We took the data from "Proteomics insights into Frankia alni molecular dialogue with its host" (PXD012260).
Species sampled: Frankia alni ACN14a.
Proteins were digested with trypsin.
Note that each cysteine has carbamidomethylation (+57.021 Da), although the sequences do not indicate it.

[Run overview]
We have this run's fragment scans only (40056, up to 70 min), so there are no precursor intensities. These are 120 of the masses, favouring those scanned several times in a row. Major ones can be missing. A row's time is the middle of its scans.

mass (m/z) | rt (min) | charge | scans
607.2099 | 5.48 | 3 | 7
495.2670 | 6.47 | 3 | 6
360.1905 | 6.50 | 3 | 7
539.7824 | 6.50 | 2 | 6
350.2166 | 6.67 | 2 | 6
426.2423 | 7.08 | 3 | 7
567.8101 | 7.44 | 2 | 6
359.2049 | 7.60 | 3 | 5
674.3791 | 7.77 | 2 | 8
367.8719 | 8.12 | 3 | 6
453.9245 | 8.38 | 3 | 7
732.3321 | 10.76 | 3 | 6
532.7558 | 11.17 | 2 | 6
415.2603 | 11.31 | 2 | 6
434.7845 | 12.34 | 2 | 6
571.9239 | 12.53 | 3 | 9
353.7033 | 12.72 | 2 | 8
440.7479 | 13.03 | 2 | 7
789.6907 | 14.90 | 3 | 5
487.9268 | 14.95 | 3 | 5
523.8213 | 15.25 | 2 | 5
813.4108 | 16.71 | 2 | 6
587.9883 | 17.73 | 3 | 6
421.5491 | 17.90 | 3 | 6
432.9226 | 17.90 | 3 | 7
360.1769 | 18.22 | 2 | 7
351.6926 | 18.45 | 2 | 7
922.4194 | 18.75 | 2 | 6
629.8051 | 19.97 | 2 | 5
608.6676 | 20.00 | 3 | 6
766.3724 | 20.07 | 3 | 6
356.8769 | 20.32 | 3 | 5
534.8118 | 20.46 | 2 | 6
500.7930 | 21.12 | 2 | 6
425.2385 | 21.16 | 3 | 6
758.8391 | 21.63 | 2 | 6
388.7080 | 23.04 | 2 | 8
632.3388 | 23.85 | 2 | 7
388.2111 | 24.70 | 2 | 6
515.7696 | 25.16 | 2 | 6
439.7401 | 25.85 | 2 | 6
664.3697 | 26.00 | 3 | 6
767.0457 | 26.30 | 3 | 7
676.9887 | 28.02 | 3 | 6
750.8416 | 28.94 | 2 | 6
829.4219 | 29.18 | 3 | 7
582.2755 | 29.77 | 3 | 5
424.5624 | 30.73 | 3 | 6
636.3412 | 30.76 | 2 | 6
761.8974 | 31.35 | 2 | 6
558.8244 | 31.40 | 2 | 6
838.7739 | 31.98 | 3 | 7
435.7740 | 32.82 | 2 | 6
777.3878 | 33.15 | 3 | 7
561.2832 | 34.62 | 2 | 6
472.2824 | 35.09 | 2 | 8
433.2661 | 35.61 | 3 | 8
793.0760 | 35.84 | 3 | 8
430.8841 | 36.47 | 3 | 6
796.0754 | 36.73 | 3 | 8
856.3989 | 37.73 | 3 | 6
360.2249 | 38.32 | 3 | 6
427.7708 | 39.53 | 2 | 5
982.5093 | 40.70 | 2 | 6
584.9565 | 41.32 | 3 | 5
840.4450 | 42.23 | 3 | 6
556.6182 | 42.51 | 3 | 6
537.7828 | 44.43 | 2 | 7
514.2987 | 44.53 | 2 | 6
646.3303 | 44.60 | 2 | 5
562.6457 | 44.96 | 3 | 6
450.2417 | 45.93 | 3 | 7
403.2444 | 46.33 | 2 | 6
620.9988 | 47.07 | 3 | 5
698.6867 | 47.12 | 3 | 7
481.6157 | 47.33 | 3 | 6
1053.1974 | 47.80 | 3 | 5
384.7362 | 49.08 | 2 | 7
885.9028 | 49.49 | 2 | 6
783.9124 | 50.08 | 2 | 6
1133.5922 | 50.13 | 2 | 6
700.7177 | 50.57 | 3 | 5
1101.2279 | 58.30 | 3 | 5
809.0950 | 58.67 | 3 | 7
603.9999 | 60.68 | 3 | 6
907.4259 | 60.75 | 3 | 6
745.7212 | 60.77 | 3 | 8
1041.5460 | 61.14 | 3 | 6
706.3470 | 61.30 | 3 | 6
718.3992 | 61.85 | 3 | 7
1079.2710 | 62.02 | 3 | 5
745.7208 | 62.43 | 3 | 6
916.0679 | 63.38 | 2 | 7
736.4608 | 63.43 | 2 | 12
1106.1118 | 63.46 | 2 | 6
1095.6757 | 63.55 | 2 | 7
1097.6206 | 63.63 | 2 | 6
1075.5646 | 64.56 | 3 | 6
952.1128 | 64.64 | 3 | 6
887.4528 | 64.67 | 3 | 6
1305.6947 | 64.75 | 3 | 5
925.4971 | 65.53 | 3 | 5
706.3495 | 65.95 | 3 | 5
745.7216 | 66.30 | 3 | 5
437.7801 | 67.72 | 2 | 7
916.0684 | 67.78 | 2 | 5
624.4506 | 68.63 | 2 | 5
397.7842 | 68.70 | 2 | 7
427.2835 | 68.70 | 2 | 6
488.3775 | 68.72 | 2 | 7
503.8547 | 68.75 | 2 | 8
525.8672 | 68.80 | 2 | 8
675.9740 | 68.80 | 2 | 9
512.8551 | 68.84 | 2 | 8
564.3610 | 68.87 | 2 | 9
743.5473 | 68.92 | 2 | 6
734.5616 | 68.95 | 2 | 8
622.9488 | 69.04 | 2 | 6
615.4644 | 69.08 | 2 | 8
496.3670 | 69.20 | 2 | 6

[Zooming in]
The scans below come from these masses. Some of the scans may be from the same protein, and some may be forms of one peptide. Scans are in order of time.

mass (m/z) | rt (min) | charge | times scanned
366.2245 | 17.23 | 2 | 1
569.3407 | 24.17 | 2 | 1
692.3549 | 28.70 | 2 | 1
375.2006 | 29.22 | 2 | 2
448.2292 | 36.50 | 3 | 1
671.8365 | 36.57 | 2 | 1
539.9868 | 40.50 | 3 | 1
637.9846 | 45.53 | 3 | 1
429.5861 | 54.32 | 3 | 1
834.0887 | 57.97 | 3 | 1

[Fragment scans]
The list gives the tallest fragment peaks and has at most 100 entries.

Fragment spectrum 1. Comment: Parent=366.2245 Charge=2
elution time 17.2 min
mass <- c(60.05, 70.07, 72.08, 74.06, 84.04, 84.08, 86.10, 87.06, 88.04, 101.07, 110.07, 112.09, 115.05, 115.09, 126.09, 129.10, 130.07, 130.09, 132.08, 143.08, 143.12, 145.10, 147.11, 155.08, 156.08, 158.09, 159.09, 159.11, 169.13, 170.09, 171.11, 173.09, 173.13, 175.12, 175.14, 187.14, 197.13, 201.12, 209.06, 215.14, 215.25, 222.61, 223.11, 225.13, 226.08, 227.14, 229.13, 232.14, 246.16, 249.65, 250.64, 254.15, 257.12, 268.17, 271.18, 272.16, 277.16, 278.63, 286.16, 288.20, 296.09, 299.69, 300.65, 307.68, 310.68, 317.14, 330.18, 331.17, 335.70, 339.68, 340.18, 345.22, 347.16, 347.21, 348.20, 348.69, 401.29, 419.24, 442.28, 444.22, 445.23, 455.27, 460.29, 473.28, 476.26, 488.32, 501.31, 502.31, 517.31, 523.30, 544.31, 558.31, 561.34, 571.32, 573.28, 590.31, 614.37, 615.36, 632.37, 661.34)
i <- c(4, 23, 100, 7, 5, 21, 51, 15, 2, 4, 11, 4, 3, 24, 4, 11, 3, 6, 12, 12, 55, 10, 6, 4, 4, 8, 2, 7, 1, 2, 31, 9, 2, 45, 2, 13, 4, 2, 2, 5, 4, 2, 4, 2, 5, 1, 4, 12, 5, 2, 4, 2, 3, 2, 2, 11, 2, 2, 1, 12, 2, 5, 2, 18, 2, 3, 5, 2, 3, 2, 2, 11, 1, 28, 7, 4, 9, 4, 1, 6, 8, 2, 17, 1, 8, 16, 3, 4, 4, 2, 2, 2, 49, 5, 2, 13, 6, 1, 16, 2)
Candidates: {"VATLTAR": 0.90, "VATITAR": 0.10}
Leucine and isoleucine cannot be told apart here.
Source protein: Endopeptidase IV (Protease IV, signal peptide peptidase) (sppA, Q0RCG7)
Annotation under the best match: y1 at 175.12, y2 at 246.16, y3 at 347.21, y4 at 460.29, y5 at 561.34, y6 at 632.37, b2 at 171.11, b3 at 272.16, y1-NH3 at 158.09, y2-NH3 at 229.13, y3-NH3 at 330.18, y4-H2O at 442.28, y5-NH3 at 544.31, y6-H2O at 614.37, y6-H2O++ at 307.68, b3-H2O at 254.15, a2 at 143.12, internal AT-CO at 145.10, internal AT-H2O at 155.08, internal AT at 173.09, internal TL-CO at 187.14, internal TL-H2O at 197.13, internal TL at 215.14, V immonium at 72.08, T immonium at 74.06, L/I immonium at 86.10, R-NH3 immonium at 112.09

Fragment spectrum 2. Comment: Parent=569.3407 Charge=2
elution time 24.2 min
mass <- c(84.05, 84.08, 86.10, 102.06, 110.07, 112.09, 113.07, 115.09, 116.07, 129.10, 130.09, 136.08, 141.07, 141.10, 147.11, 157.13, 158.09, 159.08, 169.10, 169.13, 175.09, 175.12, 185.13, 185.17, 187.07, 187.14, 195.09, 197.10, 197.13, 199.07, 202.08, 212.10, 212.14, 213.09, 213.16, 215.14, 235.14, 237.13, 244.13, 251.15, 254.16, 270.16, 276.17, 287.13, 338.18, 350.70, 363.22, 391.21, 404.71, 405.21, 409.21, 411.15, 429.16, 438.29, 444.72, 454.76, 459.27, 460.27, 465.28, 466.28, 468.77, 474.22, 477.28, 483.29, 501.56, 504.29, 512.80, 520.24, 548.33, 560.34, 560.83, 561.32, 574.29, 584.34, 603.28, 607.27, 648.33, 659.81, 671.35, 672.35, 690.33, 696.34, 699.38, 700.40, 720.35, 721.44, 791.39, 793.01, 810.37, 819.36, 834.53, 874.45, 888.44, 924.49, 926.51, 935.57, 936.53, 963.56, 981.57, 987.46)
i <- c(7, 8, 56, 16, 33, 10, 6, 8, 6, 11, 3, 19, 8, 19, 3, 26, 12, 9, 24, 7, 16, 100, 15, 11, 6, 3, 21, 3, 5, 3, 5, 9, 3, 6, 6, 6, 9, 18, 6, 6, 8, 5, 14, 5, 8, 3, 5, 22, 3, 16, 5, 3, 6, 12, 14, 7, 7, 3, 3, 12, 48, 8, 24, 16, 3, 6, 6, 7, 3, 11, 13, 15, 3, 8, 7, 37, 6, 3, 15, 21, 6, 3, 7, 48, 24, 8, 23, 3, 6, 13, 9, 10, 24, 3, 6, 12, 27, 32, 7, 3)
Candidates: {"LAPRPSVLER": 0.99}
Source protein: Endopeptidase IV (Protease IV, signal peptide peptidase) (sppA, Q0RCG7)
Annotation: y1 at 175.12, y6 at 700.40, y6++ at 350.70, y8++ at 477.28, y9++ at 512.80, b2 at 185.13, b4 at 438.29, b7 at 721.44, b8 at 834.53, b9 at 963.56, y1-NH3 at 158.09, y2-NH3 at 287.13, y8-NH3 at 936.53, y8-NH3++ at 468.77, y9-NH3++ at 504.29, a2 at 157.13, a9 at 935.57, precursor-H2O++ at 560.34, precursor-NH3++ at 560.83, E-H2O immonium at 84.05, L/I immonium at 86.10, E immonium at 102.06, R-NH3 immonium at 112.09
Another precursor seems to contribute: GHPVPDSEPAISDETR (3+), giving b2 at 195.09, y2 at 276.17, b4 at 391.21, y3 at 405.21, y4 at 520.24, y5 at 607.27, y6 at 720.35, y7 at 791.39, b8 at 819.36, y8 at 888.44, b10 at 987.46

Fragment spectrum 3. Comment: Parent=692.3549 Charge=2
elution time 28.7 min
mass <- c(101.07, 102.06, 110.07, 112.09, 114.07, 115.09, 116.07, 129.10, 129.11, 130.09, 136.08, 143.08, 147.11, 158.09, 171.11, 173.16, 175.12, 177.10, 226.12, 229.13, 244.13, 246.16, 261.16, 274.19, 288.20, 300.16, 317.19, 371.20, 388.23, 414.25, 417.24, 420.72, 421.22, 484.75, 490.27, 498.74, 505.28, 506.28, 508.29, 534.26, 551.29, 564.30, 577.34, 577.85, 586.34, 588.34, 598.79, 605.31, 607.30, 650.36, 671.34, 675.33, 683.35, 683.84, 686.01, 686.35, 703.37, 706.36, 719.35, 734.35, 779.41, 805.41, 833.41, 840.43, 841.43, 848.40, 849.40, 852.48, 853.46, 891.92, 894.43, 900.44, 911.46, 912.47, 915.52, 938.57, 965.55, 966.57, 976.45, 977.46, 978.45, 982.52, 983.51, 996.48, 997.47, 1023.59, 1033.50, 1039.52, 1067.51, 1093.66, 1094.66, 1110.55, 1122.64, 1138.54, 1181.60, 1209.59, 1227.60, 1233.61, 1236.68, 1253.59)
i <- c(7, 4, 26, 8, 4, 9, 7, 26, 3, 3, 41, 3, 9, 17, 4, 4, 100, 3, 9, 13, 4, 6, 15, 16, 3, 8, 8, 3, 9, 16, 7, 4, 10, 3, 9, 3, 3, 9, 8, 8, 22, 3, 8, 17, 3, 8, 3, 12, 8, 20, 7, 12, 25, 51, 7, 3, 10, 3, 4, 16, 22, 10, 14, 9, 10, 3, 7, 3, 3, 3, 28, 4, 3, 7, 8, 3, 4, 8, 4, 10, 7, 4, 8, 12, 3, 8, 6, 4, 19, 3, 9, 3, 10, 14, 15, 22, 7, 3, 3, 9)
Candidates: {"LGYRDEVYAAAR": 0.99}
Source protein: Endopeptidase IV (Protease IV, signal peptide peptidase) (sppA, Q0RCG7)
Annotation: y1 at 175.12, y2 at 246.16, y3 at 317.19, y4 at 388.23, y5 at 551.29, y6 at 650.36, y7 at 779.41, y8 at 894.43, y10++ at 607.30, b2 at 171.11, b4 at 490.27, b5 at 605.31, b6 at 734.35, b7 at 833.41, b8 at 996.48, b8++ at 498.74, b9 at 1067.51, b9++ at 534.26, b10 at 1138.54, b11 at 1209.59, y1-NH3 at 158.09, y2-NH3 at 229.13, y3-NH3 at 300.16, y4-NH3 at 371.20, y9-NH3 at 1033.50, y10-NH3++ at 598.79, y11-NH3 at 1253.59, a6 at 706.36, a9 at 1039.52, a10 at 1110.55, precursor-H2O++ at 683.35, precursor-NH3++ at 683.84, internal AA-CO at 115.09, internal AA at 143.08, E immonium at 102.06, R-NH3 immonium at 112.09, R immonium at 129.11, Y immonium at 136.08

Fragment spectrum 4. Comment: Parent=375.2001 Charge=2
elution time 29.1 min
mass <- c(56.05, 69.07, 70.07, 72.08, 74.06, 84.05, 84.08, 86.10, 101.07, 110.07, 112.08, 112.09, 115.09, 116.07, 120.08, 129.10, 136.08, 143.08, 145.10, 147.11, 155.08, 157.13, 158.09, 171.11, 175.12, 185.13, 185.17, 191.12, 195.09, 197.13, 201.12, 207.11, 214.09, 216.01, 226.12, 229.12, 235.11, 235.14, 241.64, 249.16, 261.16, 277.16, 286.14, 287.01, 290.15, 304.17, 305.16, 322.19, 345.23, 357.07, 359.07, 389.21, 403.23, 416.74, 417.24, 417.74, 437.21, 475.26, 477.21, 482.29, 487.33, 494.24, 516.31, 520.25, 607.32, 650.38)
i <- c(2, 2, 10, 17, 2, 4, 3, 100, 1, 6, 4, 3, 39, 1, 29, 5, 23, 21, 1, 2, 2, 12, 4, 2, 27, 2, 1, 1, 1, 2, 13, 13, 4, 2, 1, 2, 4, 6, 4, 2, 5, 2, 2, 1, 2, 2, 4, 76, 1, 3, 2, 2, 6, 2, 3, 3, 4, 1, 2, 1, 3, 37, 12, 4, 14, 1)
Candidates: {"AAIGDFR": 0.99}
Source protein: Endopeptidase IV (Protease IV, signal peptide peptidase) (sppA, Q0RCG7)
Annotation: y1 at 175.12, y2 at 322.19, y4 at 494.24, y5 at 607.32, y5++ at 304.17, b2 at 143.08, y1-NH3 at 158.09, y2-NH3 at 305.16, y4-NH3 at 477.21, a2 at 115.09, internal AI-CO at 157.13, internal IG at 171.11, internal AI at 185.13, internal IGD at 286.14, L/I immonium at 86.10, R-NH3 immonium at 112.09, F immonium at 120.08

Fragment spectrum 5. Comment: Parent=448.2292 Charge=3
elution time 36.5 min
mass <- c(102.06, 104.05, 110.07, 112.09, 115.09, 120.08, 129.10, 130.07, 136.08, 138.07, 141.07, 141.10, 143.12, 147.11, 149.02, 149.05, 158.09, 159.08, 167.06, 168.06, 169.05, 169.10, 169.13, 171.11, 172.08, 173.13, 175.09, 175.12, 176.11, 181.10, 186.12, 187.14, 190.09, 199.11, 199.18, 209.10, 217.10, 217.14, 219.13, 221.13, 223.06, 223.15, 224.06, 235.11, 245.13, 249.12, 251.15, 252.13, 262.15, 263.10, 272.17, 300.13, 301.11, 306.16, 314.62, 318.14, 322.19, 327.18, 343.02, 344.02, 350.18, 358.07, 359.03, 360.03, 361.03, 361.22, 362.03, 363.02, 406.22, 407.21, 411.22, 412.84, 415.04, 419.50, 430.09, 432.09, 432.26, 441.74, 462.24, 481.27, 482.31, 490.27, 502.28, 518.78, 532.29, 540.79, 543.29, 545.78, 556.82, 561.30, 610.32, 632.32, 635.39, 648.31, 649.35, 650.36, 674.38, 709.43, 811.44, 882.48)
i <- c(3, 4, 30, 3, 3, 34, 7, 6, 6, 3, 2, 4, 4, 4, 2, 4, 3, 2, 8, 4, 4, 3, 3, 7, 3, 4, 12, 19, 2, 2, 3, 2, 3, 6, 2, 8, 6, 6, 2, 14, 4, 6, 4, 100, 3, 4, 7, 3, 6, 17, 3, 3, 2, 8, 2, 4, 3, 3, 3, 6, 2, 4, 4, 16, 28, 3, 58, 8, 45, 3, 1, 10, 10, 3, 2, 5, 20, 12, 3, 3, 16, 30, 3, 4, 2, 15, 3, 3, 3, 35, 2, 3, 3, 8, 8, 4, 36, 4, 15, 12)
Candidates: {"DFTPAHLEAVSR": 0.99}
Source protein: Endopeptidase IV (Protease IV, signal peptide peptidase) (sppA, Q0RCG7)
Annotation: y1 at 175.12, y2 at 262.15, y3 at 361.22, y4 at 432.26, y5 at 561.30, y6 at 674.38, y7 at 811.44, y7++ at 406.22, y8 at 882.48, y8++ at 441.74, y9++ at 490.27, y9+++ at 327.18, y10++ at 540.79, b2 at 263.10, y1-NH3 at 158.09, y2-NH3 at 245.13, y5-H2O at 543.29, y9-H2O++ at 481.27, a2 at 235.11, internal PA-CO at 141.10, internal AV-CO at 143.12, internal PA at 169.10, internal AV at 171.11, internal TP-H2O at 181.10, internal TP at 199.11, internal AH at 209.10, internal FT-CO at 221.13, internal HL-CO at 223.15, internal FT at 249.12, internal HL at 251.15, internal PAH at 306.16, internal AHL at 322.19, E immonium at 102.06, H immonium at 110.07, R-NH3 immonium at 112.09, F immonium at 120.08

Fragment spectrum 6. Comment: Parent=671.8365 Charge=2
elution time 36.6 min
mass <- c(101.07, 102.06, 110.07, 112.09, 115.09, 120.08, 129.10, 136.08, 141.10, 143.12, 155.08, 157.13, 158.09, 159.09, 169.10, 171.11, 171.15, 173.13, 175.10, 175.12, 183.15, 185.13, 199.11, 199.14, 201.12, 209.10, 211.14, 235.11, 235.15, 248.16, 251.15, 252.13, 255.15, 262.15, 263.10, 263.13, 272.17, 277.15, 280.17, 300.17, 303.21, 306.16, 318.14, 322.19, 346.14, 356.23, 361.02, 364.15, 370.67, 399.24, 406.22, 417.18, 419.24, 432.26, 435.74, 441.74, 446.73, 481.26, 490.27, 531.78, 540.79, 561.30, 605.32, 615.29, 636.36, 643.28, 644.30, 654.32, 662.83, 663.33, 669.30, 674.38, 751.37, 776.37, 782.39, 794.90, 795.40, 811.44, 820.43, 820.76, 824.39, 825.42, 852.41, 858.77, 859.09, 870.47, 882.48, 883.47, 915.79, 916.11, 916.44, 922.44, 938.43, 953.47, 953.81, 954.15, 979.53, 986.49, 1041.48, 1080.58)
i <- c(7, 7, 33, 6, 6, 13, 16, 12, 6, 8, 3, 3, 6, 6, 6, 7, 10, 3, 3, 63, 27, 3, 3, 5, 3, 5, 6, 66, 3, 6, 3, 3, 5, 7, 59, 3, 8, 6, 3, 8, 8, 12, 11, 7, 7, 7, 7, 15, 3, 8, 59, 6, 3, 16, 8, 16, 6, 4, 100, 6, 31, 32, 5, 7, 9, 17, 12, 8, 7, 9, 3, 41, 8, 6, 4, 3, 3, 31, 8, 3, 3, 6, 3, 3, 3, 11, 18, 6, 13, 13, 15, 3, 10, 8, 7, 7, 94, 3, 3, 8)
Same neutral mass as scan 5, at another charge and at about the same time. Recurring here: scan 5's y5, y6, y7, y7++, y8, y8++, y9++ and y10++.
Candidates: {"DFTPAHLEAVSR": 0.90}
Source protein: Endopeptidase IV (Protease IV, signal peptide peptidase) (sppA, Q0RCG7)
Annotation: y1 at 175.12, y2 at 262.15, y4 at 432.26, y5 at 561.30, y6 at 674.38, y7 at 811.44, y7++ at 406.22, y8 at 882.48, y8++ at 441.74, y9 at 979.53, y9++ at 490.27, y10 at 1080.58, y10++ at 540.79, b2 at 263.10, b3 at 364.15, b6 at 669.30, y1-NH3 at 158.09, y9-H2O++ at 481.26, y10-H2O++ at 531.78, b3-H2O at 346.14, a2 at 235.11, precursor-H2O++ at 662.83, precursor-NH3++ at 663.33, internal PA-CO at 141.10, internal AV-CO at 143.12, internal PA at 169.10, internal AV at 171.11, internal TP at 199.11, internal AH at 209.10, internal HL at 251.15, internal PAH at 306.16, internal AHL at 322.19, internal PAHL at 419.24, E immonium at 102.06, H immonium at 110.07, R-NH3 immonium at 112.09, F immonium at 120.08

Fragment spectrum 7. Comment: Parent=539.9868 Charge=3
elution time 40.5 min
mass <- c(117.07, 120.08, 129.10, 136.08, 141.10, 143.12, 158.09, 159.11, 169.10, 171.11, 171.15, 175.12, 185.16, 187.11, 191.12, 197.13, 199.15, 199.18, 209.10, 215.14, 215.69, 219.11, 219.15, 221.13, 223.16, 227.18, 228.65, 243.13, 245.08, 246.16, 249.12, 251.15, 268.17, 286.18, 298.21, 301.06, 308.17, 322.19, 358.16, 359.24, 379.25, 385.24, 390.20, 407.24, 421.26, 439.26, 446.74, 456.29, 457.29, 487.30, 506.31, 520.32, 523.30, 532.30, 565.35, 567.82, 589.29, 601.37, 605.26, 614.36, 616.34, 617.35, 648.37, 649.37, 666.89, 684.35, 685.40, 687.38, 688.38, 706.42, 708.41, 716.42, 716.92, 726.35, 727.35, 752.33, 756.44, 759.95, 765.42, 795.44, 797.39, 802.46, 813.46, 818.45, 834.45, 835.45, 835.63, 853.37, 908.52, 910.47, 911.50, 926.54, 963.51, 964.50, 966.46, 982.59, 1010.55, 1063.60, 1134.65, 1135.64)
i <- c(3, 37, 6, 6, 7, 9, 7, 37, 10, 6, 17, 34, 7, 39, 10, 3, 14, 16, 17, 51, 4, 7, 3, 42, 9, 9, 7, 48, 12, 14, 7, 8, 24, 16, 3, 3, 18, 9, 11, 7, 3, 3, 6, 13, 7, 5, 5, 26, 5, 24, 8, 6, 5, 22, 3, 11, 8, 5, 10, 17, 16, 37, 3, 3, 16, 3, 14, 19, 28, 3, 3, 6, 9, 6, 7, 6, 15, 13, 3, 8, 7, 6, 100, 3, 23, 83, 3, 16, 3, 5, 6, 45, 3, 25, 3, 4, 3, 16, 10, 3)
Candidates: {"VSVVVAHIGAAGTPLAR": 0.99}
Source protein: Endopeptidase IV (Protease IV, signal peptide peptidase) (sppA, Q0RCG7)
Annotation: y1 at 175.12, y2 at 246.16, y3 at 359.24, y4 at 456.29, y4++ at 228.65, y6 at 614.36, y7 at 685.40, y8 at 756.44, y9 at 813.46, y10 at 926.54, y11 at 1063.60, y11++ at 532.30, y12 at 1134.65, y12++ at 567.82, y14++ at 666.89, y15++ at 716.42, y16++ at 759.95, b2 at 187.11, b3 at 286.18, b4 at 385.24, y1-NH3 at 158.09, y4-NH3 at 439.26, y9-H2O at 795.44, y10-H2O at 908.52, y11-H2O++ at 523.30, b2-H2O at 169.10, b3-H2O at 268.17, a2 at 159.11, internal VA-CO at 143.12, internal VA at 171.11, internal VV-CO at 171.15, internal VV at 199.15, internal AH at 209.10, internal HI-CO at 223.16, internal HI at 251.15, internal VVV at 298.21, internal VAH at 308.17, internal AHI at 322.19, internal VVAH at 407.24, internal VAHI at 421.26, y15++ isotope at 716.92

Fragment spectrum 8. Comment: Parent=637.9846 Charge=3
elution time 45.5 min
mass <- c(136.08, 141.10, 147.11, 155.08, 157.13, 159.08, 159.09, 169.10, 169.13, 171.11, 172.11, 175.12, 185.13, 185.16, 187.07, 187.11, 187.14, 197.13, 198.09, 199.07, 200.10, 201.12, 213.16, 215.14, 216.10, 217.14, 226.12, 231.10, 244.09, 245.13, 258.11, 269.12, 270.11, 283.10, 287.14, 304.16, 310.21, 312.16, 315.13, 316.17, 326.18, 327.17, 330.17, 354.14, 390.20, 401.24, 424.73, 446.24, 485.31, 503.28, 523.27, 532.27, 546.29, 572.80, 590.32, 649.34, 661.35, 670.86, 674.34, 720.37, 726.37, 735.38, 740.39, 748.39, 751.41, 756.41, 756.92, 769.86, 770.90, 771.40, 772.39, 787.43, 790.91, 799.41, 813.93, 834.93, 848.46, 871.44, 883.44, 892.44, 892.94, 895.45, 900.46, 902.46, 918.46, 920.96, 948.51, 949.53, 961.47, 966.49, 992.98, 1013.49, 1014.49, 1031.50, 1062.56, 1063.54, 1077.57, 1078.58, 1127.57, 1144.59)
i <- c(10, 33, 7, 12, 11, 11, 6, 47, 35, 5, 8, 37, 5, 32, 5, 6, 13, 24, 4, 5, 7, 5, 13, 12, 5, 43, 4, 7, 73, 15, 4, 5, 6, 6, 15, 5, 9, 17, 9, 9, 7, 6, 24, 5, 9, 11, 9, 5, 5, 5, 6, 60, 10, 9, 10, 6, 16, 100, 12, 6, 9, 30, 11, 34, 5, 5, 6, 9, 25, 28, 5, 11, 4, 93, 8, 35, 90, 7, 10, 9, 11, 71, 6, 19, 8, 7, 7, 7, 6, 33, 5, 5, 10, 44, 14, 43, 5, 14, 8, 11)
Candidates: {"AGDAGAEPVLMYATAYRR": 0.99}
Source protein: Endopeptidase IV (Protease IV, signal peptide peptidase) (sppA, Q0RCG7)
Annotation: y1 at 175.12, y7 at 900.46, y8 at 1031.50, y9 at 1144.59, y9++ at 572.80, y11++ at 670.86, y12++ at 735.38, y13++ at 770.90, y14++ at 799.41, y15++ at 834.93, y16++ at 892.44, y17++ at 920.96, b3 at 244.09, b4 at 315.13, y5-NH3 at 649.34, y7-NH3 at 883.44, y8-H2O at 1013.49, y8-NH3 at 1014.49, y9-NH3 at 1127.57, y12-H2O++ at 726.37, b5-H2O at 354.14, a3 at 216.10, a4 at 287.14, internal AGA at 200.10, internal GAE at 258.11, internal PVL at 310.21, Y immonium at 136.08, y13++ isotope at 771.40, y16++ isotope at 892.94

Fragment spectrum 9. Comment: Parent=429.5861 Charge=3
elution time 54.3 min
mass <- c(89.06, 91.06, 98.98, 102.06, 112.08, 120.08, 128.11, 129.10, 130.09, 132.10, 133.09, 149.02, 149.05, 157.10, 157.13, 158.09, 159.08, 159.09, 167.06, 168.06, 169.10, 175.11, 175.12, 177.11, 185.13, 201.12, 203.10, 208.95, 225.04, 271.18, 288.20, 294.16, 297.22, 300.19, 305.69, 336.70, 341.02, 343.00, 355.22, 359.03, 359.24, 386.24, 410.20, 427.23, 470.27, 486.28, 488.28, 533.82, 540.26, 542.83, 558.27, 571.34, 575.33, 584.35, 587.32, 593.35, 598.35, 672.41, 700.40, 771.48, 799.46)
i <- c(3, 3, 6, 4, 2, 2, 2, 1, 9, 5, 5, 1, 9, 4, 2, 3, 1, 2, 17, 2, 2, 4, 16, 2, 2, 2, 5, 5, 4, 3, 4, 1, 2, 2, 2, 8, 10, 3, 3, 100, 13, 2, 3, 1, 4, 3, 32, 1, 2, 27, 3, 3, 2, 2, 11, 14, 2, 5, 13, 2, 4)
Candidates: {"TTLRDLVEALR": 0.99}
Source protein: Endopeptidase IV (Protease IV, signal peptide peptidase) (sppA, Q0RCG7)
Annotation: y1 at 175.12, y2 at 288.20, y3 at 359.24, y4 at 488.28, y8++ at 486.28, y9++ at 542.83, y10++ at 593.35, b2 at 203.10, b5++ at 294.16, b6 at 700.40, b7 at 799.46, y1-NH3 at 158.09, y2-NH3 at 271.18, y4-H2O at 470.27, y9-H2O++ at 533.82, y10-H2O++ at 584.35, a2 at 175.11, a6 at 672.41, E immonium at 102.06

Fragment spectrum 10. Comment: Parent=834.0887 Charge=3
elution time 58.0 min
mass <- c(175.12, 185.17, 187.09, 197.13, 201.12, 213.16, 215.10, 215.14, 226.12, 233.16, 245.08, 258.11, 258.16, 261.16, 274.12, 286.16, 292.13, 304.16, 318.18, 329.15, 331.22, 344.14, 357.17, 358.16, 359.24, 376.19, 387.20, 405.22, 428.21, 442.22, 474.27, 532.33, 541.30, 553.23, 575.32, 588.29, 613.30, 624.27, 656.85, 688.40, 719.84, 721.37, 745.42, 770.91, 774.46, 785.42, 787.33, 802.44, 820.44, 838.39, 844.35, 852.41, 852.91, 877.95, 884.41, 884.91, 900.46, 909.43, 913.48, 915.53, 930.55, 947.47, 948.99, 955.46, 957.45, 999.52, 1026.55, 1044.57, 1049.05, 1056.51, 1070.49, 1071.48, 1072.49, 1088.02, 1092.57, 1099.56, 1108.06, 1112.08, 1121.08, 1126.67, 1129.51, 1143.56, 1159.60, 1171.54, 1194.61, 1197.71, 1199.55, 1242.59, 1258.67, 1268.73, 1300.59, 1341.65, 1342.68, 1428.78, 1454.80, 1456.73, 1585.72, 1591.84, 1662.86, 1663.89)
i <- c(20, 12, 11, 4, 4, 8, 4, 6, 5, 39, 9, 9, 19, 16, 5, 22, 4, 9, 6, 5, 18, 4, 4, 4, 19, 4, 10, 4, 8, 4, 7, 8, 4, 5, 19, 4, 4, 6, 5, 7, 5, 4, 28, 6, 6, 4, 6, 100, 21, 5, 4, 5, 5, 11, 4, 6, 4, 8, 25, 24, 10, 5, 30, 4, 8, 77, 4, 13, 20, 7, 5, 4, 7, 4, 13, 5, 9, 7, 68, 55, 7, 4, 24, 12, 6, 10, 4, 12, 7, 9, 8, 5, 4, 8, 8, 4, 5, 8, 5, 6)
Candidates: {"VWTGADAHAYGLVDELGGLTDALR": 0.99}
Source protein: Endopeptidase IV (Protease IV, signal peptide peptidase) (sppA, Q0RCG7)
Annotation: y1 at 175.12, y3 at 359.24, y4 at 474.27, y5 at 575.32, y6 at 688.40, y7 at 745.42, y8 at 802.44, y9 at 915.53, y10 at 1044.57, y11 at 1159.60, y12 at 1258.67, y14 at 1428.78, y15 at 1591.84, y16 at 1662.86, y17++ at 900.46, y22++ at 1108.06, b2 at 286.16, b3 at 387.20, b8 at 838.39, b10 at 1072.49, b11 at 1129.51, b12 at 1242.59, b13 at 1341.65, b15 at 1585.72, y8-NH3 at 785.42, y10-H2O at 1026.55, b14-H2O++ at 719.84, a2 at 258.16, internal ADA at 258.11, internal AYG at 292.13, internal VDE at 344.14, internal DEL at 358.16, internal AYGL at 405.22

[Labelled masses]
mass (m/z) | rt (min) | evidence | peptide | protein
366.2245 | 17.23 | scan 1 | VATLTAR | sppA
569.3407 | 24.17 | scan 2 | LAPRPSVLER | sppA
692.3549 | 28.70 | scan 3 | LGYRDEVYAAAR | sppA
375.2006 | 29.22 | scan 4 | AAIGDFR | sppA
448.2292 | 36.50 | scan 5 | DFTPAHLEAVSR | sppA
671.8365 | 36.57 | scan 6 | DFTPAHLEAVSR | sppA
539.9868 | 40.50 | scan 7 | VSVVVAHIGAAGTPLAR | sppA
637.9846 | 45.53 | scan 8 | AGDAGAEPVLMYATAYRR | sppA
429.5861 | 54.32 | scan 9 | TTLRDLVEALR | sppA
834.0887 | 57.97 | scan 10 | VWTGADAHAYGLVDELGGLTDALR | sppA

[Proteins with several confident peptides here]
- Scans 1, 2, 3, 4, 5, 6, 7, 8, 9 and 10: 9 peptides of Endopeptidase IV (Protease IV, signal peptide peptidase) (sppA, Q0RCG7). These scans cover residues 51-61, 69-85, 91-97, 179-190, 237-248, 323-340, 353-359, 610-633 and 651-660 of its 772 residues.